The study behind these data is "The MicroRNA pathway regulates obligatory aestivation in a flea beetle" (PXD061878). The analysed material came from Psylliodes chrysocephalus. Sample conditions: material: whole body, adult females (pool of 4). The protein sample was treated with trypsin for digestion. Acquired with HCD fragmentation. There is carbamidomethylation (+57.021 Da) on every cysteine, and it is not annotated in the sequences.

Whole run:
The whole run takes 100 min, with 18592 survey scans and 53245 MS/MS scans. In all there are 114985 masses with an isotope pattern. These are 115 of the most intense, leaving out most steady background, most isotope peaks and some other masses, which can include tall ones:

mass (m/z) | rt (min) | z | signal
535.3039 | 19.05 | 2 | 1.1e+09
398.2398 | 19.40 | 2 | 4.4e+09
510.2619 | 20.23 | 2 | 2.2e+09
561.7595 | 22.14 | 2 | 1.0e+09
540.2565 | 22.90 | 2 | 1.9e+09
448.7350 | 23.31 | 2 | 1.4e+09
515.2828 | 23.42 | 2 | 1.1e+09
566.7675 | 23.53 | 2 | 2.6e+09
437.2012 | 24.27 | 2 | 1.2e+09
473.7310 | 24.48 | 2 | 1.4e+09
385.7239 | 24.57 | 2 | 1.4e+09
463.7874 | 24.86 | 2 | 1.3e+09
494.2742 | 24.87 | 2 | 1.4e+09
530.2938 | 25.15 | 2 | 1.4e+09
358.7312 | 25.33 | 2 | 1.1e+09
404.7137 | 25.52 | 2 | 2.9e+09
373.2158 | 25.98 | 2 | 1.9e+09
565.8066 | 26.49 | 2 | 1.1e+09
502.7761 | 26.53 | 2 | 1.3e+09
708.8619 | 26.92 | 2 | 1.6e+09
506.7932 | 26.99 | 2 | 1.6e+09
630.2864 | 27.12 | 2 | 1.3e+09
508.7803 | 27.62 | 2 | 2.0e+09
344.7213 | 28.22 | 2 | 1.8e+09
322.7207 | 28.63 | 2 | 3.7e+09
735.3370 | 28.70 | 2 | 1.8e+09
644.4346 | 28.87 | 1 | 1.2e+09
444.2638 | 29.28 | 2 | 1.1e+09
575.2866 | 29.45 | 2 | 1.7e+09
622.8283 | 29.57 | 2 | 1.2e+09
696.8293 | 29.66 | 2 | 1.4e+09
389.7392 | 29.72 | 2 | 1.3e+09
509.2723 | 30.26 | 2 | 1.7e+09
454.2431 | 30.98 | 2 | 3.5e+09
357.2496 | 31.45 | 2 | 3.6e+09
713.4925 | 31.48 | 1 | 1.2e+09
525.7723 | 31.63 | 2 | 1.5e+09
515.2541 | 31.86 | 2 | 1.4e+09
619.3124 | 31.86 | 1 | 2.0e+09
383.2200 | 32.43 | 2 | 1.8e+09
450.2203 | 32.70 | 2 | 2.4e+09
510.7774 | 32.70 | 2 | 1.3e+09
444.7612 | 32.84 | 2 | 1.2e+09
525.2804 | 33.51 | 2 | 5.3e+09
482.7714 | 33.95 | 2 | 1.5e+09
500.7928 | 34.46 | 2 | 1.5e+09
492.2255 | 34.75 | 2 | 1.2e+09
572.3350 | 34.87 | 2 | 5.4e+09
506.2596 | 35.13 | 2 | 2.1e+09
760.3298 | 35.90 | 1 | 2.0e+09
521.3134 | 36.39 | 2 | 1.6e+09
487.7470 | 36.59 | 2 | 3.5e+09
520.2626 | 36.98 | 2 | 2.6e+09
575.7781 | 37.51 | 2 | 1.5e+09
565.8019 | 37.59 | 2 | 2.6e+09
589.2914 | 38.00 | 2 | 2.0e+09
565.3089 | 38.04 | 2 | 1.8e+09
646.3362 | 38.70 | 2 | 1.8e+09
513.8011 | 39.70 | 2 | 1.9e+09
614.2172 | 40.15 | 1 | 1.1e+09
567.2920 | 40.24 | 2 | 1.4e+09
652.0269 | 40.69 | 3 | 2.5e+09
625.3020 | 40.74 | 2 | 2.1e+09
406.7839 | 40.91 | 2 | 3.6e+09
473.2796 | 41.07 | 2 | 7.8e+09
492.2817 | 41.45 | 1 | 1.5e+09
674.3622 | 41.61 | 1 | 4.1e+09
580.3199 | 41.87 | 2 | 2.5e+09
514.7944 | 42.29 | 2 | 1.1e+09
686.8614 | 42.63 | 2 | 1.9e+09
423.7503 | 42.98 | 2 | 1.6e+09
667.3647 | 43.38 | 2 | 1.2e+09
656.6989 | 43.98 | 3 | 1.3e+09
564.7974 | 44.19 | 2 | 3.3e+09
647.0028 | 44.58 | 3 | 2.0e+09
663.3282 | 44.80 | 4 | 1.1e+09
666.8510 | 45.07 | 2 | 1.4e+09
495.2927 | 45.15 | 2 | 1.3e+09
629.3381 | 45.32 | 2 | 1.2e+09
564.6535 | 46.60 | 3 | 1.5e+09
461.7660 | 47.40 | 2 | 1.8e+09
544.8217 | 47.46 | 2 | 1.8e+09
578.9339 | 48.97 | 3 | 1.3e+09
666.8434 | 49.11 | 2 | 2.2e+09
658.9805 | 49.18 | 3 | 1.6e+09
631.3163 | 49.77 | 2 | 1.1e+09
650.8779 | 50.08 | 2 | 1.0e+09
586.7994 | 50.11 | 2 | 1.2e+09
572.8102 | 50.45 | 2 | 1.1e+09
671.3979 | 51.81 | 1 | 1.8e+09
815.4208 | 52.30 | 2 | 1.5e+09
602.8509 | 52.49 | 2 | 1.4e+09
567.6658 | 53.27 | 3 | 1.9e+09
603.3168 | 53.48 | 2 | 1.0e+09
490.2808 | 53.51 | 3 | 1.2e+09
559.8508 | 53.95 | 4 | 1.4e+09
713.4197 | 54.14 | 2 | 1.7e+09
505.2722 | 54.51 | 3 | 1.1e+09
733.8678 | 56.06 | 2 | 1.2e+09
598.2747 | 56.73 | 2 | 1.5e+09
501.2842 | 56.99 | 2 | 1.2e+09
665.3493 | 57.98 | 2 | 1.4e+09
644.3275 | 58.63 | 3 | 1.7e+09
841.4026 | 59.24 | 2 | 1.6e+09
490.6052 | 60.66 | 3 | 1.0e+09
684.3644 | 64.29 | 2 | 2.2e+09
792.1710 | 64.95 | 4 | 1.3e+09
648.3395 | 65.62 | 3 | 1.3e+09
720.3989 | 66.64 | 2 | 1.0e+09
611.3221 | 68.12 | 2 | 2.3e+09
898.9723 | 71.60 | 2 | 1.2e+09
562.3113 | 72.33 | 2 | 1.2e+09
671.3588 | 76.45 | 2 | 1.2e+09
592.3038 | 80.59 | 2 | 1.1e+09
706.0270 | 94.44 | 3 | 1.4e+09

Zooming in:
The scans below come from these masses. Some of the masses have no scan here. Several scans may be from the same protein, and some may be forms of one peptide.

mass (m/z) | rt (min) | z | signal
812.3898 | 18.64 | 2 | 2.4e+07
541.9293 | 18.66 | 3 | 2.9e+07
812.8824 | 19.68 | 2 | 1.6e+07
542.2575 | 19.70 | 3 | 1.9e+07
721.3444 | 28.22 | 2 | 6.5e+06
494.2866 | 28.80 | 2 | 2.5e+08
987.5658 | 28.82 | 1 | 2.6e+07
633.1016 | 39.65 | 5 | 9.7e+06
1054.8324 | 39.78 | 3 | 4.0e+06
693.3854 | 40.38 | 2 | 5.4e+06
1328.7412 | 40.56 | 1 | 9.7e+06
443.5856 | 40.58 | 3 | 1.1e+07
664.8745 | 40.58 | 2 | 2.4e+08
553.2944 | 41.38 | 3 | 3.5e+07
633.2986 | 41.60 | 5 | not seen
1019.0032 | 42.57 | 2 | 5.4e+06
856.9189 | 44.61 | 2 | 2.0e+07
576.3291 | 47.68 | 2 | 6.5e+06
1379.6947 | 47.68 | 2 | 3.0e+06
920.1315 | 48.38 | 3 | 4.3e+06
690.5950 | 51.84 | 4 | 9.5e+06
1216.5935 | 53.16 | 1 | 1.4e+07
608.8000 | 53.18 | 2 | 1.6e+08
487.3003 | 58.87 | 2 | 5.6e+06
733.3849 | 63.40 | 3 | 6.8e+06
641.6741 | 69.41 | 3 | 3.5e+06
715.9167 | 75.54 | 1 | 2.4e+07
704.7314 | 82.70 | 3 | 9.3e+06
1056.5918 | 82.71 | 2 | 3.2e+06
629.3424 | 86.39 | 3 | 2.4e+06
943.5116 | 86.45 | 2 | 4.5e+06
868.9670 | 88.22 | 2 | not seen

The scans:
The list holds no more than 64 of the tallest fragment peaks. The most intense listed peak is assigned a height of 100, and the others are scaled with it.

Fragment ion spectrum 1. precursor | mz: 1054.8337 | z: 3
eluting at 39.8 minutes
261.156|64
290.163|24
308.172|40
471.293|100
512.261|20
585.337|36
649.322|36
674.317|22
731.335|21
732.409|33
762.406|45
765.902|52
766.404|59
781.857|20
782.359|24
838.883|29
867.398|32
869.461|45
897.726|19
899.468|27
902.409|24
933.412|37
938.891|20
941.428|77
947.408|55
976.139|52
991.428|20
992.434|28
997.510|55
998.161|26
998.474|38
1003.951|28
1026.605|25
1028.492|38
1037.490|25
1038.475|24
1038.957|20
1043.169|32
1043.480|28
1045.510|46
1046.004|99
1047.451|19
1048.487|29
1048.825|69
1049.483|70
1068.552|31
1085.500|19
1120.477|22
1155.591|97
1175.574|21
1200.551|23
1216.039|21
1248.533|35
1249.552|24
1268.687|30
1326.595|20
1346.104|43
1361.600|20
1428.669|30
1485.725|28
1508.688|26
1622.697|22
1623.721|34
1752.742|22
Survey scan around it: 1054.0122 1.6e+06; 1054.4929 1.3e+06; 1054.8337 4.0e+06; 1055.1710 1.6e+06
Ranking:
* GLHGFHIHEFGDNTNGCISAGAHFNPLNK isolated at M+1: near certain, 99%
From: Superoxide dismutase [Cu-Zn] (PSYICH_LOCUS7006, A0A9P0CWJ3)
Marked peaks: y2 at 261.156; y4 at 471.293; y5 at 585.337; y6 at 732.409; y7 at 869.461; y9 at 997.510; y10 at 1068.552; y11 at 1155.591; y12 at 1268.687; y14 at 1485.725; y22^2+ at 1200.551; b3 at 308.172; b5 at 512.261; b6 at 649.322; b7 at 762.406; b8 at 899.468; b9 at 1028.492; b10 at 1175.574; b12^2+ at 674.317; b13^2+ at 731.335; b14^2+ at 781.857; b15^2+ at 838.883; b16^2+ at 867.398; b17^2+ at 947.408; b18^2+ at 1003.951; b19^2+ at 1047.451; b25^2+ at 1346.104; b3-18 at 290.163; b17-17^2+ at 938.891; b19-18^2+ at 1038.475; b19-17^2+ at 1038.957; prec-18^3+ at 1048.487; prec-17^3+ at 1048.825; b14^2+ isotope at 782.359

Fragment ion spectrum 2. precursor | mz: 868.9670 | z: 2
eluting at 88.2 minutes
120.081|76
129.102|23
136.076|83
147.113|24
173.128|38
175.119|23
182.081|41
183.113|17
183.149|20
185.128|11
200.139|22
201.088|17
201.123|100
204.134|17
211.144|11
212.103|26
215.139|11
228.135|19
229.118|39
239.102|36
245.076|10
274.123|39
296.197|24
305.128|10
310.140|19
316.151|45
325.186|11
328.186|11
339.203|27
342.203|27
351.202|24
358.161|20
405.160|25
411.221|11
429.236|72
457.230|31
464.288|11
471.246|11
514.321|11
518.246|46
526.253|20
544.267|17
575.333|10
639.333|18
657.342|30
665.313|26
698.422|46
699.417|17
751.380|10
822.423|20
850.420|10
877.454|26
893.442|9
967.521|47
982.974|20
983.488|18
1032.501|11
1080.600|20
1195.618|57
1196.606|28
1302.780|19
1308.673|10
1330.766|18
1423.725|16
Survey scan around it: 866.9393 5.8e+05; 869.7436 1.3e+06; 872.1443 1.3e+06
Ranking:
* ISLDIDLVPCFLFGK: near certain, 99%
From: Cyclic GMP-AMP synthase-like (PSYICH_LOCUS8690, A0A9P0CUJ5)
Marked peaks: y1 at 147.113; y2 at 204.134; y3 at 351.202; y4 at 464.288; y8 at 967.521; y9 at 1080.600; y10 at 1195.618; y12 at 1423.725; b2 at 201.123; b4 at 429.236; b6 at 657.342; y1-18 at 129.102; b2-18 at 183.113; b3-18 at 296.197; b4-18 at 411.221; b6-18 at 639.333; a2 at 173.128; SLD internal at 316.151; DLV internal at 328.186; LDI internal at 342.203; PCF internal at 405.160; LDID internal at 457.230; PCFL internal at 518.246; PCFLF internal at 665.313; imm(F) at 120.081

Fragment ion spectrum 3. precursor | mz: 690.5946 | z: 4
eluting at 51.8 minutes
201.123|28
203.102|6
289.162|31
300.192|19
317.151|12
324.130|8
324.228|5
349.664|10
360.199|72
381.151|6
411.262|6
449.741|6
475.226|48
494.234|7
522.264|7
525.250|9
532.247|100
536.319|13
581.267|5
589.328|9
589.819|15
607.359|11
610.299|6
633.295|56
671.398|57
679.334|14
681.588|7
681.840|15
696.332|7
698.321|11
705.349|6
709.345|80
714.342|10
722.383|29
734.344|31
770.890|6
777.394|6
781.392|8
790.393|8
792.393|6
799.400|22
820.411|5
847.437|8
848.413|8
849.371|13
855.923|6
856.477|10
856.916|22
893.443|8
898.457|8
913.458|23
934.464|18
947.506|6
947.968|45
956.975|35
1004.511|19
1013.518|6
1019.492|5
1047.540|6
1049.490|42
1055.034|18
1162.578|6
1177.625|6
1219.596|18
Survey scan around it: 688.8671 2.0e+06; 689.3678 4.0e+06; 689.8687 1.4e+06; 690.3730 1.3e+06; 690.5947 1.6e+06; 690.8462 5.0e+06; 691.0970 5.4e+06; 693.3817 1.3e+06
Ranking:
* TVVVHADPDDLGLGGHELSLTTGN(deam)AGGR: near certain, 99%
From: Superoxide dismutase [Cu-Zn] (PSYICH_LOCUS7006, A0A9P0CWJ3)
Marked peaks: y3 at 289.162; y4 at 360.199; y5 at 475.226; y6 at 532.247; y7 at 633.295; y7^2+ at 317.151; y8 at 734.344; y11 at 1047.540; y15^2+ at 714.342; y16^2+ at 770.890; y17^2+ at 799.400; y21^2+ at 1019.492; b2 at 201.123; b3 at 300.192; b5 at 536.319; b6 at 607.359; b7 at 722.383; b9 at 934.464; b10 at 1049.490; b10^2+ at 525.250; b11 at 1162.578; b12 at 1219.596; b12^2+ at 610.299; b16^2+ at 792.393; b17^2+ at 856.916; b18^2+ at 913.458; b19^2+ at 956.975; b20^2+ at 1013.518; y15-18^2+ at 705.349; y17-18^2+ at 790.393; b19-18^2+ at 947.968; b20-18^2+ at 1004.511; b21-18^2+ at 1055.034; TT internal at 203.102; HAD internal at 324.130; GGHE internal at 381.151

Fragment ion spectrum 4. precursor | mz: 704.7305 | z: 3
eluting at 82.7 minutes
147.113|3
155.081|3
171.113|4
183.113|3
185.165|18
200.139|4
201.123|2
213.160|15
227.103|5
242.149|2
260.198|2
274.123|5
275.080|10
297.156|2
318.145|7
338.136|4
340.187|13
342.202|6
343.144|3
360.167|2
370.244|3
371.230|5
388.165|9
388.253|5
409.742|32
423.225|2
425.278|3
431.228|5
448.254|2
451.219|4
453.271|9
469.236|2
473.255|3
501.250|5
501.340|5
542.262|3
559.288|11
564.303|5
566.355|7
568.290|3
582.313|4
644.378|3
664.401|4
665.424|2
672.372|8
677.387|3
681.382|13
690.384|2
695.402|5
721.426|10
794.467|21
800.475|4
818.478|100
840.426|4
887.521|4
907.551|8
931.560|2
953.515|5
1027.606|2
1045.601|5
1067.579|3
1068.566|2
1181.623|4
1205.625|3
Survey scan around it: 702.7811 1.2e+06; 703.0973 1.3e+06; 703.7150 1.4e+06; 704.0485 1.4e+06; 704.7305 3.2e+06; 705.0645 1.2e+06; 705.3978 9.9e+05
Ranking:
* LVEPELILCNIPGYLQLK: near certain, 99%
From: Cyclic GMP-AMP synthase-like (PSYICH_LOCUS8690, A0A9P0CUJ5)
Marked peaks: y1 at 147.113; y2 at 260.198; y3 at 388.253; y4 at 501.340; y5 at 664.401; y6 at 721.426; y7 at 818.478; y7^2+ at 409.742; y8 at 931.560; y9 at 1045.601; y10 at 1205.625; b2 at 213.160; b3 at 342.202; b6 at 681.382; b7 at 794.467; b8 at 907.551; b9 at 1067.579; b10 at 1181.623; y3-18 at 370.244; y3-17 at 371.230; a2 at 185.165; PG internal at 155.081; EP internal at 227.103; LQ internal at 242.149; LC internal at 274.123; CN internal at 275.080; PGY internal at 318.145; PEL internal at 340.187; LCN internal at 388.165; IPGY internal at 431.228; PELI internal at 453.271; ILCN internal at 501.250; PGYLQ internal at 559.288; PELIL internal at 566.355; PGYLQL internal at 672.372

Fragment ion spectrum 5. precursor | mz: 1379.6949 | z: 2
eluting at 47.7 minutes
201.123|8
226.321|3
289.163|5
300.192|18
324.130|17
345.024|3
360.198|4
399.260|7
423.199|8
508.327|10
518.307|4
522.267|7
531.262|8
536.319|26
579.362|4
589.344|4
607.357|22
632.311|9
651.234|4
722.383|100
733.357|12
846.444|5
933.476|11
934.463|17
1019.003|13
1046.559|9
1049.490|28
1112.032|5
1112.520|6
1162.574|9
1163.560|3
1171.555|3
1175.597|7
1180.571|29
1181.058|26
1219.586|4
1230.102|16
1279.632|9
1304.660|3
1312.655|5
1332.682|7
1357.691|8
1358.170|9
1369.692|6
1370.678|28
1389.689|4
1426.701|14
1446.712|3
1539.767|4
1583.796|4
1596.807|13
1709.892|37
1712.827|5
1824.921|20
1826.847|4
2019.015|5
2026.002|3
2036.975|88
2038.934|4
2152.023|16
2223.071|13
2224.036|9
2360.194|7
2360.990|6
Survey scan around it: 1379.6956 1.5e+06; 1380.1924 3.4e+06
Against scan 3, this peptide measures about 0.97 Da lighter. Recurring here: scan 3's b6, b7, b9, b10, b11, b12, y3 and y4. Shifted by that mass, divided by the ion's charge: that scan's y6 to 531.262, y7 to 632.311, y8 to 733.357, y11 to 1046.559, y21^2+ to 1019.003.
Ranking:
* TVVVHADPDDLGLGGHELSLTTGNAGGR: near certain, 99%
From: Superoxide dismutase [Cu-Zn] (PSYICH_LOCUS7006, A0A9P0CWJ3)
Marked peaks: y3 at 289.163; y4 at 360.198; y6 at 531.262; y7 at 632.311; y8 at 733.357; y9 at 846.444; y10 at 933.476; y11 at 1046.559; y12 at 1175.597; y13 at 1312.655; y14 at 1369.692; y15 at 1426.701; y17 at 1596.807; y18 at 1709.892; y19 at 1824.921; y21^2+ at 1019.003; y22 at 2152.023; y23 at 2223.071; y23^2+ at 1112.032; y24^2+ at 1180.571; y25^2+ at 1230.102; y26^2+ at 1279.632; b2 at 201.123; b3 at 300.192; b4 at 399.260; b5 at 536.319; b6 at 607.357; b7 at 722.383; b9 at 934.463; b10 at 1049.490; b11 at 1162.574; b12 at 1219.586; b13 at 1332.682; b14 at 1389.689; b15 at 1446.712; b16 at 1583.796; b17 at 1712.827; b20 at 2026.002; y24-18^2+ at 1171.555; b5-18 at 518.307; b6-18 at 589.344; a5 at 508.327; a6 at 579.362; prec-18^2+ at 1370.678; HAD internal at 324.130; VHAD internal at 423.199

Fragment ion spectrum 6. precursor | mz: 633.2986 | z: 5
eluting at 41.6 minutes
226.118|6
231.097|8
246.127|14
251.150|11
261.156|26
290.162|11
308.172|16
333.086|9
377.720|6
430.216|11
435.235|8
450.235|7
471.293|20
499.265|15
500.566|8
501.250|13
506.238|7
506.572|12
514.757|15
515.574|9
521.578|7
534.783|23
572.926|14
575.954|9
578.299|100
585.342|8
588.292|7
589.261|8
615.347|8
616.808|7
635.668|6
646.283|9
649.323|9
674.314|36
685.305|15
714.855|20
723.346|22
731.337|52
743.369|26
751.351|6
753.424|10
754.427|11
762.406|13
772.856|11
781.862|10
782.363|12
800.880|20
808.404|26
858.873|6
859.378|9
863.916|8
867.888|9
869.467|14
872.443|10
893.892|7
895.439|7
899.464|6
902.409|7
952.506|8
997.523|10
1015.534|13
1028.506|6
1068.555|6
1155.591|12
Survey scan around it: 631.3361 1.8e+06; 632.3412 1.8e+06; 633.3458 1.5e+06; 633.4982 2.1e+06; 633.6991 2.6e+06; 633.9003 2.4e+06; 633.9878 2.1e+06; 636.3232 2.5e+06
Ranking:
* GLHGFHIHEFGDNTN(deam)GCISAGAHFNPLNK: near certain, 98%
From: Superoxide dismutase [Cu-Zn] (PSYICH_LOCUS7006, A0A9P0CWJ3)
Marked peaks: y2 at 261.156; y4 at 471.293; y5 at 585.342; y7 at 869.467; y7^2+ at 435.235; y9 at 997.523; y9^2+ at 499.265; y10 at 1068.555; y10^2+ at 534.783; y11 at 1155.591; y11^2+ at 578.299; y13^2+ at 714.855; y14^2+ at 743.369; y15^2+ at 800.880; b3 at 308.172; b6 at 649.323; b7 at 762.406; b8 at 899.464; b8^2+ at 450.235; b9 at 1028.506; b9^2+ at 514.757; b10^2+ at 588.292; b11^2+ at 616.808; b12^2+ at 674.314; b13^2+ at 731.337; b14^2+ at 781.862; b14^3+ at 521.578; b16^2+ at 867.888; b3-18 at 290.162; b14-18^2+ at 772.856; b16-18^2+ at 858.873; b16-17^2+ at 859.378; LH internal at 251.150; N(deam)GC internal at 333.086; b14^2+ isotope at 782.363

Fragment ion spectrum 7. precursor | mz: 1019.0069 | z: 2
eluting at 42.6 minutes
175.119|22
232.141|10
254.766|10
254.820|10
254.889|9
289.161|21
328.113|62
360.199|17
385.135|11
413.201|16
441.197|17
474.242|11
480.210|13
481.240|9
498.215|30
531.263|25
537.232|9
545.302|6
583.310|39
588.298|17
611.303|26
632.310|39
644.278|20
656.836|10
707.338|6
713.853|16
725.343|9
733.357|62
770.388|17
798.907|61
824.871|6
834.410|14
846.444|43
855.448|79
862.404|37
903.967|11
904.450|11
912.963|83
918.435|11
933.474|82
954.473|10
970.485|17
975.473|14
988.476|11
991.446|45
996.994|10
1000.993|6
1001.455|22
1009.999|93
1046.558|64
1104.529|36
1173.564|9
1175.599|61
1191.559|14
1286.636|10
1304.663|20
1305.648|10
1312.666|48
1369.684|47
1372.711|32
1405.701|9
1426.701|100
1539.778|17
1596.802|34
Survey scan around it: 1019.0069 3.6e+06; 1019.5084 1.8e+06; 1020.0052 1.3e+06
Relative to scan 5, this peptide measures about 721.38 Da lighter. The peaks in common include scan 5's y9, y10, y11, y12, y13, y14, y15 and y17. Moved by the same mass: that scan's b10 to 328.113 (b3 here), b11 to 441.197 (b4 here), b12 to 498.215 (b5 here), b13 to 611.303 (b6 here), b15 to 725.343 (b8 here).
Ranking:
* PDDLGLGGHELSLTTGNAGGR: near certain, 99%
From: Superoxide dismutase [Cu-Zn] (PSYICH_LOCUS7006, A0A9P0CWJ3)
Marked peaks: y1 at 175.119; y2 at 232.141; y3 at 289.161; y4 at 360.199; y5 at 474.242; y6 at 531.263; y7 at 632.310; y8 at 733.357; y9 at 846.444; y10 at 933.474; y11 at 1046.558; y12 at 1175.599; y12^2+ at 588.298; y13 at 1312.666; y13^2+ at 656.836; y14 at 1369.684; y15 at 1426.701; y15^2+ at 713.853; y16 at 1539.778; y16^2+ at 770.388; y17 at 1596.802; y17^2+ at 798.907; y18^2+ at 855.448; y19^2+ at 912.963; y20^2+ at 970.485; b3 at 328.113; b4 at 441.197; b5 at 498.215; b6 at 611.303; b8 at 725.343; b9 at 862.404; b10 at 991.446; b11 at 1104.529; b12 at 1191.559; b14 at 1405.701; y19-18^2+ at 903.967; y19-17^2+ at 904.450; b5-18 at 480.210; b8-18 at 707.338; b12-18 at 1173.564; b13-18 at 1286.636; a4 at 413.201; a6 at 583.310; a9 at 834.410; prec-18^2+ at 1009.999

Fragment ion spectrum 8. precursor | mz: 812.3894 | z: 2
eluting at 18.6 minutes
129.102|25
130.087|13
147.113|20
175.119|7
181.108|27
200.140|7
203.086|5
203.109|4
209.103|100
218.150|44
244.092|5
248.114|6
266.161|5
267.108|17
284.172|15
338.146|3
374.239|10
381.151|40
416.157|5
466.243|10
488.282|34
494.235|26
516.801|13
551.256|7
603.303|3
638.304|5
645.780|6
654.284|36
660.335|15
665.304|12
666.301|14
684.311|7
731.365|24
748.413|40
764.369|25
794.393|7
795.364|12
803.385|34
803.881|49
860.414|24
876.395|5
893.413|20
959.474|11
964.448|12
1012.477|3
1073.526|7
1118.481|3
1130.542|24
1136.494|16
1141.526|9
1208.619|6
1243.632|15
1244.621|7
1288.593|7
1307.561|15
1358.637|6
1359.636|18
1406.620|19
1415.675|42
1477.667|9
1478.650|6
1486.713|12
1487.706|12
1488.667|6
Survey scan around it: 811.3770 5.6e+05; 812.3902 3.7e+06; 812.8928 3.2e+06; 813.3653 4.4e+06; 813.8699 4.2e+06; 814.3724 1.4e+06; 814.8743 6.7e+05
Ranking:
* HAGDLGNVEAGDNGVAK: near certain, 99%
From: Superoxide dismutase [Cu-Zn] (PSYICH_LOCUS7006, A0A9P0CWJ3)
Marked peaks: y1 at 147.113; y2 at 218.150; y4 at 374.239; y5 at 488.282; y7 at 660.335; y8 at 731.365; y9 at 860.414; y10 at 959.474; y11 at 1073.526; y12 at 1130.542; y13 at 1243.632; y15 at 1415.675; y16 at 1486.713; b2 at 209.103; b4 at 381.151; b5 at 494.235; b6 at 551.256; b7 at 665.304; b8 at 764.369; b9 at 893.413; b10 at 964.448; b12 at 1136.494; b14 at 1307.561; b14^2+ at 654.284; b15 at 1406.620; b16 at 1477.667; y1-18 at 129.102; y1-17 at 130.087; y2-18 at 200.140; b3-18 at 248.114; b12-18 at 1118.481; a2 at 181.108; a5 at 466.243; prec-18^2+ at 803.385; prec-17^2+ at 803.881; AGD internal at 244.092; y16 isotope at 1487.706
Looks chimeric with: HEAFESDLAAHQDR/2 at m/z 813.37, with y1 at 175.119; b2 at 267.108; b3 at 338.146; y9 at 1012.477; y10 at 1141.526; y11 at 1288.593; y12 at 1359.636; y13 at 1488.667

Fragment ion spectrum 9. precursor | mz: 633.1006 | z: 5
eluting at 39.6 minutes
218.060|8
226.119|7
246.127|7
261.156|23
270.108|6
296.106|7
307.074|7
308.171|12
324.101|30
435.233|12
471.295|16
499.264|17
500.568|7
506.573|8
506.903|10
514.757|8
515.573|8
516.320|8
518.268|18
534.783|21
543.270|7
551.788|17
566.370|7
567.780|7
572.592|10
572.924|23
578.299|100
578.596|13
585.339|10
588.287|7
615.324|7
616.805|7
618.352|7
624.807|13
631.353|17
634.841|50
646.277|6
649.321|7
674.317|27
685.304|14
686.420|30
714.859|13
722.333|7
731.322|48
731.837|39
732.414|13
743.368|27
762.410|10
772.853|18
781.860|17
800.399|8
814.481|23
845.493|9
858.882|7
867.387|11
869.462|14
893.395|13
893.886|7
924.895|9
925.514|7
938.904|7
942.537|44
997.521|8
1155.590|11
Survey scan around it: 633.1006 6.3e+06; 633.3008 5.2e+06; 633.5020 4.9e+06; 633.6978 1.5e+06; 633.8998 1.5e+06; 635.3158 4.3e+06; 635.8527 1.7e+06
Against scan 6, this peptide measures about 0.99 Da lighter. The peaks in common include that scan's y7^2+, y9, y9^2+, y10^2+, y11, y11^2+, y13^2+ and y14^2+. Moved by the same mass, divided by the ion's charge: scan 6's b16^2+ to 867.387, y15^2+ to 800.399.
Ranking:
* GLHGFHIHEFGDNTNGCISAGAHFNPLNK: near certain, 99%
From: Superoxide dismutase [Cu-Zn] (PSYICH_LOCUS7006, A0A9P0CWJ3)
Marked peaks: y2 at 261.156; y4 at 471.295; y5 at 585.339; y6 at 732.414; y7 at 869.462; y7^2+ at 435.233; y9 at 997.521; y9^2+ at 499.264; y10^2+ at 534.783; y11 at 1155.590; y11^2+ at 578.299; y12^2+ at 634.841; y13^2+ at 714.859; y14^2+ at 743.368; y15^2+ at 800.399; b3 at 308.171; b6 at 649.321; b7 at 762.410; b9^2+ at 514.757; b10^2+ at 588.287; b11^2+ at 616.805; b12^2+ at 674.317; b14^2+ at 781.860; b16^2+ at 867.387; b16^3+ at 578.596; b20^3+ at 722.333; b14-18^2+ at 772.853; b16-17^2+ at 858.882; b17-17^2+ at 938.904; GC internal at 218.060

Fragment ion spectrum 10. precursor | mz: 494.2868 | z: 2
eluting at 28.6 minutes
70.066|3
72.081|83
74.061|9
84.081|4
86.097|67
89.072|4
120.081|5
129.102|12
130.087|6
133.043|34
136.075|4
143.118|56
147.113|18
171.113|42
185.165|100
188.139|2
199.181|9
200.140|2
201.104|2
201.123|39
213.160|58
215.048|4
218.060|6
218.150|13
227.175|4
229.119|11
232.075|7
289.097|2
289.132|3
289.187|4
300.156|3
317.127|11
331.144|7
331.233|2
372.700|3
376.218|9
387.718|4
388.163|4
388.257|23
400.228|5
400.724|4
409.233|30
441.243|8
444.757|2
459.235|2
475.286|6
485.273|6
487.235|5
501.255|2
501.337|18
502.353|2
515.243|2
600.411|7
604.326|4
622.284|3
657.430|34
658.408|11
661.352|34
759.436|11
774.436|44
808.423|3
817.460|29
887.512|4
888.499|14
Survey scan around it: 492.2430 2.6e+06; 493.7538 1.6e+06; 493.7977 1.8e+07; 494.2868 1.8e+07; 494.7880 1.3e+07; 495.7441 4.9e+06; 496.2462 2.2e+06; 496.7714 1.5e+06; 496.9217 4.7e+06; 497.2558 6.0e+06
Ranking:
* VACGVIGLAK: near certain, 99%
From: Superoxide dismutase [Cu-Zn] (PSYICH_LOCUS7006, A0A9P0CWJ3)
Marked peaks: y1 at 147.113; y2 at 218.150; y3 at 331.233; y4 at 388.257; y5 at 501.337; y6 at 600.411; y7 at 657.430; y8 at 817.460; y8^2+ at 409.233; y9 at 888.499; y9^2+ at 444.757; b2 at 171.113; b3 at 331.144; b4 at 388.163; b5 at 487.235; y1-18 at 129.102; y1-17 at 130.087; y2-18 at 200.140; y2-17 at 201.123; y8-17^2+ at 400.724; a2 at 143.118; CG internal at 218.060; AC internal at 232.075; ACG internal at 289.097; CGV internal at 317.127; imm(V) at 72.081; imm(K-17) at 84.081; imm(L/I) at 86.097; imm(C(cam)) at 133.043
Looks chimeric with: VLLGEVSAAK/2 at m/z 493.80, with b2 at 213.160; y3 at 289.187; y4 at 376.218; y5 at 475.286; y6 at 604.326; y7 at 661.352; y8 at 774.436

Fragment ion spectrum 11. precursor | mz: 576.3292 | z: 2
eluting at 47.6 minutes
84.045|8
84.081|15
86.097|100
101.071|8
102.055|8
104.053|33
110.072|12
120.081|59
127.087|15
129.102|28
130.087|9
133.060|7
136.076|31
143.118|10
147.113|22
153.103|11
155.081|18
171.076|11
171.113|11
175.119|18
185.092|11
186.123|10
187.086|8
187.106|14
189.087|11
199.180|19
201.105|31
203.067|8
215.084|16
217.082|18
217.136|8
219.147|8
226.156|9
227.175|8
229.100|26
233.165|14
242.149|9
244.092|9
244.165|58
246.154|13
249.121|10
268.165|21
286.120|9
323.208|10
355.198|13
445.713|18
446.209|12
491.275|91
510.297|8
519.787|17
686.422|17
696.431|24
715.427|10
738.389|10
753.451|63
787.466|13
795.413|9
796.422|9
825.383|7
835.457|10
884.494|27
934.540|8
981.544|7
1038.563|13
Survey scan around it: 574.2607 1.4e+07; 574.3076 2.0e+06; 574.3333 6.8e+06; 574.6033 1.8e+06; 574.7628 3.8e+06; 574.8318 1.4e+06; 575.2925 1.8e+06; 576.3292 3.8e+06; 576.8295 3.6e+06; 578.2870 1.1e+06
Ranking:
* LGPMGPLLEPK: near certain, 99%
From: Uncharacterized protein (PSYICH_LOCUS6869, A0A9P0CVV3)
Marked peaks: y1 at 147.113; y2 at 244.165; y6 at 696.431; y7 at 753.451; y8 at 884.494; y9 at 981.544; y9^2+ at 491.275; y10 at 1038.563; y10^2+ at 519.787; b2 at 171.113; b3 at 268.165; y1-18 at 129.102; y1-17 at 130.087; y2-18 at 226.156; y3-18 at 355.198; b2-18 at 153.103; a2 at 143.118; GP-28 internal at 127.087; GP internal at 155.081; LL-28 internal at 199.180; PM-28 internal at 201.105; LL internal at 227.175; PM internal at 229.100; GPM internal at 286.120; imm(E-18) at 84.045; imm(K-17) at 84.081; imm(L/I) at 86.097; imm(E) at 102.055; imm(M) at 104.053

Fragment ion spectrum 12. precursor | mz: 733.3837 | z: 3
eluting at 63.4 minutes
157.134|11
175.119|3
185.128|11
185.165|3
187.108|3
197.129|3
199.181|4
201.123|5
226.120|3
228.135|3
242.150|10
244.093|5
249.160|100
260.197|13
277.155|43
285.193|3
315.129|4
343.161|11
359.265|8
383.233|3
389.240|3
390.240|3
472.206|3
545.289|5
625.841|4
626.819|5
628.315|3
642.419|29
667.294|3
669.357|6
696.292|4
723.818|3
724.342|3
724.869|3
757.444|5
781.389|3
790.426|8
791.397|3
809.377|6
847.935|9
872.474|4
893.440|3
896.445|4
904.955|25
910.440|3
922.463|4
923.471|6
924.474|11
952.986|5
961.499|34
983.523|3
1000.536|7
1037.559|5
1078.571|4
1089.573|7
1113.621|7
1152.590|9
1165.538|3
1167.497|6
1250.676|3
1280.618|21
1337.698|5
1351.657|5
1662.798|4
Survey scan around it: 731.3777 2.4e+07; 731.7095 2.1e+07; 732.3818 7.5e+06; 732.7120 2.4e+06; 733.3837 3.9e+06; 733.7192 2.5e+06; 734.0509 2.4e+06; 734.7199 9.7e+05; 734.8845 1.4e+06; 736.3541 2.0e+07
Ranking:
* YIINDIESHLQDDPSVVIK: near certain, 99%
From: Cyclic GMP-AMP synthase-like (PSYICH_LOCUS8690, A0A9P0CUJ5)
Marked peaks: y2 at 260.197; y3 at 359.265; y6 at 642.419; y7 at 757.444; y8 at 872.474; y9 at 1000.536; y10 at 1113.621; y11 at 1250.676; y11^2+ at 625.841; y12 at 1337.698; y12^2+ at 669.357; y14^2+ at 790.426; y15^2+ at 847.935; y16^2+ at 904.955; y17^2+ at 961.499; b2 at 277.155; b3 at 390.240; y13-18^2+ at 724.869; y16-17^2+ at 896.445; y17-17^2+ at 952.986; a2 at 249.160; SV internal at 187.108; IN internal at 228.135; LQ internal at 242.150; QD internal at 244.093; IND internal at 343.161; NDIE internal at 472.206

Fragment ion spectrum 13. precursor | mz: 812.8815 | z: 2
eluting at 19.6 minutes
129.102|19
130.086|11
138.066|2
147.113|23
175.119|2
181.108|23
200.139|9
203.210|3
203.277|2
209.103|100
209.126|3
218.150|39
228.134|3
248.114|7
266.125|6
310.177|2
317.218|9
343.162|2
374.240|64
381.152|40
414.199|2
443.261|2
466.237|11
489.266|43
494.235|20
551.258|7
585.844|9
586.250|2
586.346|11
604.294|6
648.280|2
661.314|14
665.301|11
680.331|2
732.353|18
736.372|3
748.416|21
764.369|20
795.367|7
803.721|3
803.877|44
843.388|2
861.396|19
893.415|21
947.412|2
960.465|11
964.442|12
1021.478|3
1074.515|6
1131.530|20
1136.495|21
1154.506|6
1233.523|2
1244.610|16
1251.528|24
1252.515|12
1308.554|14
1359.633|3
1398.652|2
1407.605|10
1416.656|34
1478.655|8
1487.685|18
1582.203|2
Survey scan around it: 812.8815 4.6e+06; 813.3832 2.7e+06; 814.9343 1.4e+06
Compared with scan 8, this peptide measures about 0.98 Da heavier. The peaks in common include that scan's b7, b8, b9, b10, b12, y1, y2 and y4. Moved by the same mass: that scan's b14 to 1308.554, b15 to 1407.605, b16 to 1478.655, y5 to 489.266, y7 to 661.314.
Ranking:
* HAGDLGNVEAGDN(deam)GVAK: near certain, 99%
From: Superoxide dismutase [Cu-Zn] (PSYICH_LOCUS7006, A0A9P0CWJ3)
Marked peaks: y1 at 147.113; y2 at 218.150; y3 at 317.218; y4 at 374.240; y5 at 489.266; y6 at 604.294; y7 at 661.314; y8 at 732.353; y9 at 861.396; y10 at 960.465; y11 at 1074.515; y12 at 1131.530; y13 at 1244.610; y14 at 1359.633; y14^2+ at 680.331; y15 at 1416.656; y16 at 1487.685; b2 at 209.103; b3 at 266.125; b4 at 381.152; b5 at 494.235; b6 at 551.258; b7 at 665.301; b8 at 764.369; b9 at 893.415; b10 at 964.442; b11 at 1021.478; b12 at 1136.495; b13 at 1251.528; b14 at 1308.554; b15 at 1407.605; b16 at 1478.655; y1-18 at 129.102; y1-17 at 130.086; y2-18 at 200.139; y9-18 at 843.388; y15-18 at 1398.652; b3-18 at 248.114; b7-17 at 648.280; b10-17 at 947.412; b13-18 at 1233.523; a2 at 181.108; a8 at 736.372; prec-18^2+ at 803.877; GVA internal at 228.134; NVE internal at 343.162; NVEA internal at 414.199

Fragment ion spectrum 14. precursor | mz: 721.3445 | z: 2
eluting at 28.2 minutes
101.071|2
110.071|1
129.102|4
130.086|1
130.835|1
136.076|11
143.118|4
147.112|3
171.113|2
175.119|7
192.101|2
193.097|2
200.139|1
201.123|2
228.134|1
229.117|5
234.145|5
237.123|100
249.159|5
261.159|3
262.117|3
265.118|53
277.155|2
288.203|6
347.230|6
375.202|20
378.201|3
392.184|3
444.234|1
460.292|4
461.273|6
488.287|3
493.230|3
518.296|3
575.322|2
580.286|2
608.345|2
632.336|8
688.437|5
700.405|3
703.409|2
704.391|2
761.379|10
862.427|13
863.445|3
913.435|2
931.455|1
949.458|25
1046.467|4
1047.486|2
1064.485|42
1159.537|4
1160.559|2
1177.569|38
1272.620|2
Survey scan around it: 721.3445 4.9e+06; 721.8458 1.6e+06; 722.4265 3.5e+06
Ranking:
* TYLDSTENTEIR: near certain, 99%
From: Myotrophin (PSYICH_LOCUS12779, A0A9P0GFS4)
Marked peaks: y1 at 175.119; y2 at 288.203; y4 at 518.296; y5 at 632.336; y6 at 761.379; y7 at 862.427; y8 at 949.458; y9 at 1064.485; y10 at 1177.569; b2 at 265.118; b3 at 378.201; b4 at 493.230; y8-18 at 931.455; y9-18 at 1046.467; y10-18^2+ at 580.286; a2 at 237.123; LD-28 internal at 201.123; LD internal at 229.117; YL-28 internal at 249.159; YL internal at 277.155; YLD internal at 392.184; imm(Y) at 136.076

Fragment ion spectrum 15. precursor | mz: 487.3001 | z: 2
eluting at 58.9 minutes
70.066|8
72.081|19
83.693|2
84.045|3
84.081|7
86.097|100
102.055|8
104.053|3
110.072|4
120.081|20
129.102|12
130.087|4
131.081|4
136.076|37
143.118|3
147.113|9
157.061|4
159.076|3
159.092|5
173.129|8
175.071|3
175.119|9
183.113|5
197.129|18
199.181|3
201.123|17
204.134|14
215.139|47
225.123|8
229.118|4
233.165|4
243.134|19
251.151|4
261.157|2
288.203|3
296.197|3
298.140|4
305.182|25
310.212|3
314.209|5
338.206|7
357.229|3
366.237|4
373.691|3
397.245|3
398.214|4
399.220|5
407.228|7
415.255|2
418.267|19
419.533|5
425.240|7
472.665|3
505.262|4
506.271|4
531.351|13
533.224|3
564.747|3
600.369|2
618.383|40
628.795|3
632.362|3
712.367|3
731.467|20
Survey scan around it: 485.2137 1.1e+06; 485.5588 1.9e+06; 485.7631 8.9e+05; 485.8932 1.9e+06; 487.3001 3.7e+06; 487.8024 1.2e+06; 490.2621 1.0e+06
Ranking:
* ELLSLLTGK: near certain, 99%
From: Cyclic GMP-AMP synthase-like (PSYICH_LOCUS8690, A0A9P0CUJ5)
Marked peaks: y1 at 147.113; y2 at 204.134; y3 at 305.182; y4 at 418.267; y5 at 531.351; y6 at 618.383; y7 at 731.467; y7^2+ at 366.237; b2 at 243.134; y1-18 at 129.102; y1-17 at 130.087; y4-17^2+ at 201.123; y6-18 at 600.369; y7-18^2+ at 357.229; b2-18 at 225.123; b3-18 at 338.206; b4-18 at 425.240; a1 at 102.055; a2 at 215.139; TG-28 internal at 131.081; TG internal at 159.076; LLS-18 internal at 296.197; LLS internal at 314.209; SLLT internal at 415.255; imm(E-18) at 84.045; imm(K-17) at 84.081; imm(L/I) at 86.097

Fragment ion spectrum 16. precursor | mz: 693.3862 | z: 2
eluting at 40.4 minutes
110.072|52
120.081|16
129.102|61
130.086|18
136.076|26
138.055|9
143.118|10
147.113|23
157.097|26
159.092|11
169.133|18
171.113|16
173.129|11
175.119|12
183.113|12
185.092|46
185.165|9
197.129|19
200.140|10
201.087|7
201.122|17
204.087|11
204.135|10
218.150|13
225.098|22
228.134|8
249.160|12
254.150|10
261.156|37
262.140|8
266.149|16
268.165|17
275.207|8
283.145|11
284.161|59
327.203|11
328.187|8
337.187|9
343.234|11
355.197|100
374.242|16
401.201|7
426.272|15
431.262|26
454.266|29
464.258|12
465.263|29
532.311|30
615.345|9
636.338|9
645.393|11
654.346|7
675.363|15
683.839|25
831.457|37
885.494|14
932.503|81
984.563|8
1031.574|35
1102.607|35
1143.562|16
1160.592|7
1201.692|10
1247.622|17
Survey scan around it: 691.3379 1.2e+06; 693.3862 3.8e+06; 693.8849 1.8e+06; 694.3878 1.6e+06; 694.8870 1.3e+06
Ranking: no confident match

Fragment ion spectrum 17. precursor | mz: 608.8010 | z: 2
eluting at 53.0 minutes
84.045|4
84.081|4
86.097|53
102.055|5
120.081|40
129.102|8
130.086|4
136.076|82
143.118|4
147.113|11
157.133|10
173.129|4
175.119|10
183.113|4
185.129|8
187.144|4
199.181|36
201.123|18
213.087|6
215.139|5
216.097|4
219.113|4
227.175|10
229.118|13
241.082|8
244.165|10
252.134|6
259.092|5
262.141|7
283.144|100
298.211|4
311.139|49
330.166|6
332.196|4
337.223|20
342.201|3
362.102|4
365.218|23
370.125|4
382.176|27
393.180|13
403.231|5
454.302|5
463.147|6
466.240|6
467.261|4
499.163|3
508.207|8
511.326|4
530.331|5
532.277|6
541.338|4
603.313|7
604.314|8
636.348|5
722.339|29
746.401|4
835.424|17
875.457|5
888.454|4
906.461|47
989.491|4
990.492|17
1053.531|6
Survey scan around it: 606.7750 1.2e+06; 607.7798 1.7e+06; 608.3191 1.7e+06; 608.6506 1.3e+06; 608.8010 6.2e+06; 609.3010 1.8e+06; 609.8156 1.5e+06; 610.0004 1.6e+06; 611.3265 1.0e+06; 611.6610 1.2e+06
Ranking:
* YFAIITDMDK: near certain, 99%
From: Tropomyosin (PSYICH_LOCUS13360, A0A9P0GJV2)
Marked peaks: y1 at 147.113; y2 at 262.141; y3 at 393.180; y4 at 508.207; y6 at 722.339; y7 at 835.424; y8 at 906.461; y9 at 1053.531; b2 at 311.139; b3 at 382.176; y1-18 at 129.102; y1-17 at 130.086; y8-18 at 888.454; a2 at 283.144; AI-28 internal at 157.133; AI internal at 185.129; IT-28 internal at 187.144; II-28 internal at 199.181; IT internal at 215.139; FA internal at 219.113; II internal at 227.175; AII internal at 298.211; ITD internal at 330.166; FAI internal at 332.196; DMD internal at 362.102; TDMD internal at 463.147; imm(K-17) at 84.081; imm(L/I) at 86.097; imm(F) at 120.081; imm(Y) at 136.076

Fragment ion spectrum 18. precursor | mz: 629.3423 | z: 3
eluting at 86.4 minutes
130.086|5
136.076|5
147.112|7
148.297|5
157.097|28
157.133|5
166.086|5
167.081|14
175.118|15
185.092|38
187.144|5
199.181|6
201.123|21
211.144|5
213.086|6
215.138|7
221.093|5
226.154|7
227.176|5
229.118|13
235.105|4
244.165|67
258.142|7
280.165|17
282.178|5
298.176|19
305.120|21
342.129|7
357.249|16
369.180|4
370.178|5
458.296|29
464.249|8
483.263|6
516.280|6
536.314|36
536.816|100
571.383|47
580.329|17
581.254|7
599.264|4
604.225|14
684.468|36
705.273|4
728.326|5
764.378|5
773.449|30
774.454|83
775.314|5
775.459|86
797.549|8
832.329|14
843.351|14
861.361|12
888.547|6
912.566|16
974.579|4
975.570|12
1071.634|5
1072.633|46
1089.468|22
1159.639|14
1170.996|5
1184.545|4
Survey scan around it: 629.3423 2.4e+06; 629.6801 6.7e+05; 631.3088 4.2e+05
Ranking:
* VGTPDEFDLDLLLTLPK: near certain, 99%
From: Cyclic GMP-AMP synthase-like (PSYICH_LOCUS8690, A0A9P0CUJ5)
Marked peaks: y1 at 147.112; y2 at 244.165; y3 at 357.249; y4 at 458.296; y5 at 571.383; y6 at 684.468; y7 at 797.549; y8 at 912.566; b2 at 157.097; b3 at 258.142; b6 at 599.264; b8 at 861.361; b10 at 1089.468; y1-17 at 130.086; y2-18 at 226.154; b6-18 at 581.254; b7-18 at 728.326; b8-18 at 843.351; b11-18 at 1184.545; PDE internal at 342.129; PDEFD internal at 604.225

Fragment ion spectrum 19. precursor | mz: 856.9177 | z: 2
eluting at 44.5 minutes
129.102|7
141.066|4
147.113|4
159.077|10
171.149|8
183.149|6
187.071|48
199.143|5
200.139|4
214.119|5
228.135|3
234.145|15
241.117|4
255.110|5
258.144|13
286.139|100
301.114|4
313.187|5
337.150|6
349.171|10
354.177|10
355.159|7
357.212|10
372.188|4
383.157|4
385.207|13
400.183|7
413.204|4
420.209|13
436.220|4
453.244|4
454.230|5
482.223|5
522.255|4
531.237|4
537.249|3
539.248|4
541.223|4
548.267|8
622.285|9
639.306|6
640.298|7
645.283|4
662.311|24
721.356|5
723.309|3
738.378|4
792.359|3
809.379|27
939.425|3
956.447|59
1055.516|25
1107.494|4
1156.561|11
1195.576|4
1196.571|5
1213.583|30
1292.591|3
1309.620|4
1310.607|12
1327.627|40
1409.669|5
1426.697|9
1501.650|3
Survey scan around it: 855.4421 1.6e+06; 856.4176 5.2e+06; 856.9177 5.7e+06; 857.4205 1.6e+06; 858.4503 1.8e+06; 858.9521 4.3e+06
Ranking:
* GEVVNGTVFFNQADSK isolated at M+1: near certain, 99%
From: Superoxide dismutase [Cu-Zn] (PSYICH_LOCUS7006, A0A9P0CWJ3)
Marked peaks: y1 at 147.113; y2 at 234.145; y3 at 349.171; y4 at 420.209; y5 at 548.267; y6 at 662.311; y7 at 809.379; y8 at 956.447; y9 at 1055.516; y10 at 1156.561; y11 at 1213.583; y12 at 1327.627; y13 at 1426.697; b2 at 187.071; b3 at 286.139; b4 at 385.207; y1-18 at 129.102; y5-17 at 531.237; y6-17 at 645.283; y7-17 at 792.359; y8-17 at 939.425; y11-18 at 1195.576; y12-18 at 1309.620; y12-17 at 1310.607; y13-17 at 1409.669; b5-17 at 482.223; b6-17 at 539.248; b7-18 at 639.306; b7-17 at 640.298; b8-18 at 738.378; a2 at 159.077; a3 at 258.144; a4 at 357.212; VV-28 internal at 171.149; VV internal at 199.143; VN internal at 214.119; VVN internal at 313.187; VNGT internal at 372.188; FFNQ internal at 537.249; y11-18 isotope at 1196.571

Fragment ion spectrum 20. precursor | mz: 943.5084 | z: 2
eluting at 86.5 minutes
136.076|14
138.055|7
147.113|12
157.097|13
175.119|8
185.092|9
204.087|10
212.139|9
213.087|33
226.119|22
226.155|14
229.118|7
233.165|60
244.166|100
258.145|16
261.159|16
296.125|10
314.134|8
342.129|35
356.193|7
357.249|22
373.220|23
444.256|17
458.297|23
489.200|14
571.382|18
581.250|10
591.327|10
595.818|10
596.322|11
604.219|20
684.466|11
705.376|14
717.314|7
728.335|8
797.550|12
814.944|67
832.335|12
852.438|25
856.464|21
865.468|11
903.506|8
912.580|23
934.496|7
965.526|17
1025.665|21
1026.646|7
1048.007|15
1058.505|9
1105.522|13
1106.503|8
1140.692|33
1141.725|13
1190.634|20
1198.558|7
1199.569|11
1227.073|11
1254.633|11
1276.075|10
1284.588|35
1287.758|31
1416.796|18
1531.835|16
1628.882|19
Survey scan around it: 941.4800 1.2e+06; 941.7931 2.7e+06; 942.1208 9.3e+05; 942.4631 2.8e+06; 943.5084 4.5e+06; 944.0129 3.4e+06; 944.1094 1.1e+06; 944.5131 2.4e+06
The same neutral mass as scan 18, at another charge and at about the same time. Recurring here: scan 18's y1, y2, y3, y4, y5, y6, y7 and y8.
Ranking:
* VGTPDEFDLDLLLTLPK: near certain, 99%
From: Cyclic GMP-AMP synthase-like (PSYICH_LOCUS8690, A0A9P0CUJ5)
Marked peaks: y1 at 147.113; y2 at 244.166; y3 at 357.249; y4 at 458.297; y5 at 571.382; y6 at 684.466; y7 at 797.550; y8 at 912.580; y9 at 1025.665; y10 at 1140.692; y11 at 1287.758; y12 at 1416.796; y13 at 1531.835; y14 at 1628.882; y14^2+ at 814.944; y15^2+ at 865.468; b2 at 157.097; b3 at 258.145; y2-18 at 226.155; y15-18^2+ at 856.464; PD-28 internal at 185.092; PD internal at 213.087; DL internal at 229.118; TPD-18 internal at 296.125; TPD internal at 314.134; PDE internal at 342.129; PDEF internal at 489.200; PDEFDL internal at 717.314

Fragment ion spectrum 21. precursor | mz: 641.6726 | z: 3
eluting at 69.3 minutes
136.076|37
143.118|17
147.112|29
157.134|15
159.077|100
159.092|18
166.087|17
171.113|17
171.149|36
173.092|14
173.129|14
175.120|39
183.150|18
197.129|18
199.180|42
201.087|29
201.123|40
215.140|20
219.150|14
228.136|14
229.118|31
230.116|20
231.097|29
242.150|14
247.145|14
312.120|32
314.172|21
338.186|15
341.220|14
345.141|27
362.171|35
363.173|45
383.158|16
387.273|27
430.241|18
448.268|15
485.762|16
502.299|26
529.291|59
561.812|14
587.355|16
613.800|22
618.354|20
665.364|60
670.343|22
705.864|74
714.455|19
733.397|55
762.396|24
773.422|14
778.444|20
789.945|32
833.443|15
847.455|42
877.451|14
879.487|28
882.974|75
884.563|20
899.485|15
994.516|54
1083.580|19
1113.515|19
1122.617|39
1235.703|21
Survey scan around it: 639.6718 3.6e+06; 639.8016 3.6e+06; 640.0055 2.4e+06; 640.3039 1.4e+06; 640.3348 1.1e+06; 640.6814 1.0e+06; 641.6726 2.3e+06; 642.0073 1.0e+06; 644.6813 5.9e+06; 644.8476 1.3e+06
Ranking:
* SAADITELKDTIYDVIR: near certain, 99%
From: MIP18 family-like domain-containing protein (PSYICH_LOCUS11761, A0A9P0D0W6)
Marked peaks: y1 at 175.120; y3 at 387.273; y4 at 502.299; y5 at 665.364; y6 at 778.444; y7 at 879.487; y8 at 994.516; y9 at 1122.617; y9^2+ at 561.812; y10 at 1235.703; y10^2+ at 618.354; y12^2+ at 733.397; y13^2+ at 789.945; y14^2+ at 847.455; y15^2+ at 882.974; b2 at 159.077; b3 at 230.116; b4 at 345.141; IT-18 internal at 197.129; DI-28 internal at 201.123; IT internal at 215.140; DI internal at 229.118; TE internal at 231.097; imm(Y) at 136.076

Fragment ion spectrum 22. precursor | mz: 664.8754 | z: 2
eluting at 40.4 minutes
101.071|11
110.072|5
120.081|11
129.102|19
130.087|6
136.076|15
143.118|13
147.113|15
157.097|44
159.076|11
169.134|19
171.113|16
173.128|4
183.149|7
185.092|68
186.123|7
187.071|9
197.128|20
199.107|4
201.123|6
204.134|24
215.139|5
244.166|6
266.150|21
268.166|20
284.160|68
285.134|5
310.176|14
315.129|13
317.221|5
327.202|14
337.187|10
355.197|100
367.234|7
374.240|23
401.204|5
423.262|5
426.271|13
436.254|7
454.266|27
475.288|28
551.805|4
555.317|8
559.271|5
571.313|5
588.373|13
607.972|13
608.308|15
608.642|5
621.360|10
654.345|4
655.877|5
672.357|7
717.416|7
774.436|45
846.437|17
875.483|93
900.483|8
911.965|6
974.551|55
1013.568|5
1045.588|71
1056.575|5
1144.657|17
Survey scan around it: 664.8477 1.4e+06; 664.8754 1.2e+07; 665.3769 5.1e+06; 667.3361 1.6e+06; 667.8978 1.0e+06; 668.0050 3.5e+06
Ranking:
* SPVAVTGEITGLGK: near certain, 99%
From: Superoxide dismutase [Cu-Zn] (PSYICH_LOCUS7006, A0A9P0CWJ3)
Marked peaks: y1 at 147.113; y2 at 204.134; y3 at 317.221; y4 at 374.240; y5 at 475.288; y6 at 588.373; y7 at 717.416; y8 at 774.436; y9 at 875.483; y10 at 974.551; y11 at 1045.588; y12 at 1144.657; y13^2+ at 621.360; b2 at 185.092; b3 at 284.160; b4 at 355.197; b5 at 454.266; b6 at 555.317; y1-18 at 129.102; y1-17 at 130.087; y2-18 at 186.123; b3-18 at 266.150; b4-18 at 337.187; b5-18 at 436.254; a2 at 157.097; a4 at 327.202; a5 at 426.271; VA-28 internal at 143.118; TG internal at 159.076; PV-28 internal at 169.134; VA internal at 171.113; VT-28 internal at 173.128; GE internal at 187.071; PV internal at 197.128; VT internal at 201.123; IT internal at 215.139; PVA internal at 268.166; PVAV internal at 367.234; TGEI internal at 401.204

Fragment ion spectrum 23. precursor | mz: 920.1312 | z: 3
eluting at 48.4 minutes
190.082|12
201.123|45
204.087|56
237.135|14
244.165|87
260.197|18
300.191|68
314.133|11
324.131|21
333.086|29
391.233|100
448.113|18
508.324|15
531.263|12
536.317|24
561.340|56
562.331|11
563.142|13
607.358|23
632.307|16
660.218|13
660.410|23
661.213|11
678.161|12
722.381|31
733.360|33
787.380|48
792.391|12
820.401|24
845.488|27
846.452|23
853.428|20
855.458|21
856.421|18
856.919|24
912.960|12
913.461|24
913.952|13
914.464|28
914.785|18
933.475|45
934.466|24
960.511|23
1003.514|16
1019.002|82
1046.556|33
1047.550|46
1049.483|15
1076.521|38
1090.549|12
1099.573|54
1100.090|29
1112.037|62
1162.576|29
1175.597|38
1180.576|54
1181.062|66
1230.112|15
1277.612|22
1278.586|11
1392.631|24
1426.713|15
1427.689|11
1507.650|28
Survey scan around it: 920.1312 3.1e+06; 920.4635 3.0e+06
The same neutral mass as scan 5, in a different charge state. Shared peaks include scan 5's y10, y11, y12, y15, y21^2+, y23^2+, y24^2+ and y25^2+.
Ranking:
* TVVVHADPDDLGLGGHELSLTTGNAGGR: near certain, 99%
From: Superoxide dismutase [Cu-Zn] (PSYICH_LOCUS7006, A0A9P0CWJ3)
Marked peaks: y6 at 531.263; y7 at 632.307; y8 at 733.360; y9 at 846.452; y10 at 933.475; y11 at 1046.556; y12 at 1175.597; y15 at 1426.713; y18^2+ at 855.458; y19^2+ at 912.960; y21^2+ at 1019.002; y22^2+ at 1076.521; y23^2+ at 1112.037; y24^2+ at 1180.576; y25^2+ at 1230.112; y25^3+ at 820.401; y26^3+ at 853.428; b2 at 201.123; b3 at 300.191; b5 at 536.317; b6 at 607.358; b7 at 722.381; b9 at 934.466; b10 at 1049.483; b11 at 1162.576; b16^2+ at 792.391; b17^2+ at 856.919; b18^2+ at 913.461; a5 at 508.324; prec-17^3+ at 914.464; VH internal at 237.135; HAD internal at 324.131

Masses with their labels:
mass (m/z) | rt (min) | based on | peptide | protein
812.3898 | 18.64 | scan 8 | HAGDLGNVEAGDNGVAK | Superoxide dismutase [Cu-Zn] (A0A9P0CWJ3)
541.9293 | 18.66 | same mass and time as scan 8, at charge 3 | HAGDLGNVEAGDNGVAK | Superoxide dismutase [Cu-Zn] (A0A9P0CWJ3)
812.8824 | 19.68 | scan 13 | HAGDLGNVEAGDN(deam)GVAK | Superoxide dismutase [Cu-Zn] (A0A9P0CWJ3)
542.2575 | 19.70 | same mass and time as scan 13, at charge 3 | HAGDLGNVEAGDN(deam)GVAK | Superoxide dismutase [Cu-Zn] (A0A9P0CWJ3)
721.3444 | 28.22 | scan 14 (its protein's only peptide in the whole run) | TYLDSTENTEIR | Myotrophin (A0A9P0GFS4) (rests on one peptide)
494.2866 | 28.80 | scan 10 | VACGVIGLAK | Superoxide dismutase [Cu-Zn] (A0A9P0CWJ3)
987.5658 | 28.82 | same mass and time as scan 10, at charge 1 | VACGVIGLAK | Superoxide dismutase [Cu-Zn] (A0A9P0CWJ3)
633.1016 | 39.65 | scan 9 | GLHGFHIHEFGDNTNGCISAGAHFNPLNK | Superoxide dismutase [Cu-Zn] (A0A9P0CWJ3)
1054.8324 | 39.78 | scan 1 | GLHGFHIHEFGDNTNGCISAGAHFNPLNK isolated at M+1 | Superoxide dismutase [Cu-Zn] (A0A9P0CWJ3)
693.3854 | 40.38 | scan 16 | unlabelled | -
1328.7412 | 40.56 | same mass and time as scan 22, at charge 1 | SPVAVTGEITGLGK | Superoxide dismutase [Cu-Zn] (A0A9P0CWJ3)
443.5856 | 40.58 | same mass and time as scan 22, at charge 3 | SPVAVTGEITGLGK | Superoxide dismutase [Cu-Zn] (A0A9P0CWJ3)
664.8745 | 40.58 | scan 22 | SPVAVTGEITGLGK | Superoxide dismutase [Cu-Zn] (A0A9P0CWJ3)
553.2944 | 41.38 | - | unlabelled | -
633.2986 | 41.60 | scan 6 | GLHGFHIHEFGDNTN(deam)GCISAGAHFNPLNK | Superoxide dismutase [Cu-Zn] (A0A9P0CWJ3)
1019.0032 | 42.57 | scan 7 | PDDLGLGGHELSLTTGNAGGR | Superoxide dismutase [Cu-Zn] (A0A9P0CWJ3)
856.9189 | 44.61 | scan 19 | GEVVNGTVFFNQADSK isolated at M+1 | Superoxide dismutase [Cu-Zn] (A0A9P0CWJ3)
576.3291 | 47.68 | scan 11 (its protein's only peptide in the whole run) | LGPMGPLLEPK | Uncharacterized protein (A0A9P0CVV3) (rests on one peptide)
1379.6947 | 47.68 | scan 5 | TVVVHADPDDLGLGGHELSLTTGNAGGR | Superoxide dismutase [Cu-Zn] (A0A9P0CWJ3)
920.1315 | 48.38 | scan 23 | TVVVHADPDDLGLGGHELSLTTGNAGGR | Superoxide dismutase [Cu-Zn] (A0A9P0CWJ3)
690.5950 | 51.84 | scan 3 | TVVVHADPDDLGLGGHELSLTTGN(deam)AGGR | Superoxide dismutase [Cu-Zn] (A0A9P0CWJ3)
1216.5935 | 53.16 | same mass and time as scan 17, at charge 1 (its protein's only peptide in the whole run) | YFAIITDMDK | Tropomyosin (A0A9P0GJV2) (rests on one peptide)
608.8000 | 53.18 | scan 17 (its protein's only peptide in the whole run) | YFAIITDMDK | Tropomyosin (A0A9P0GJV2) (rests on one peptide)
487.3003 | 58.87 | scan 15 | ELLSLLTGK | Cyclic GMP-AMP synthase-like (A0A9P0CUJ5)
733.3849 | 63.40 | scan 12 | YIINDIESHLQDDPSVVIK | Cyclic GMP-AMP synthase-like (A0A9P0CUJ5)
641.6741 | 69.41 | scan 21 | SAADITELKDTIYDVIR | MIP18 family-like domain-containing protein (A0A9P0D0W6)
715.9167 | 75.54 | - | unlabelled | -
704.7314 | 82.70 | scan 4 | LVEPELILCNIPGYLQLK | Cyclic GMP-AMP synthase-like (A0A9P0CUJ5)
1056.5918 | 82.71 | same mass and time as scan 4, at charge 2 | LVEPELILCNIPGYLQLK | Cyclic GMP-AMP synthase-like (A0A9P0CUJ5)
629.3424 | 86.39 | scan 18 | VGTPDEFDLDLLLTLPK | Cyclic GMP-AMP synthase-like (A0A9P0CUJ5)
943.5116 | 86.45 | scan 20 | VGTPDEFDLDLLLTLPK | Cyclic GMP-AMP synthase-like (A0A9P0CUJ5)
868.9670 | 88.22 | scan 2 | ISLDIDLVPCFLFGK | Cyclic GMP-AMP synthase-like (A0A9P0CUJ5)

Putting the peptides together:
- Scans 1, 3, 5, 6, 7, 8, 9, 10, 13, 19, 22 and 23: 7 peptides of Superoxide dismutase [Cu-Zn] (PSYICH_LOCUS7006, A0A9P0CWJ3). These scans cover residues 11-69, 80-96 and 116-153 of its 154 residues.
- Scans 2, 4, 12, 15, 18 and 20: 5 peptides of Cyclic GMP-AMP synthase-like (PSYICH_LOCUS8690, A0A9P0CUJ5). These scans cover residues 43-51, 78-112, 204-218 and 398-416 of its 479 residues.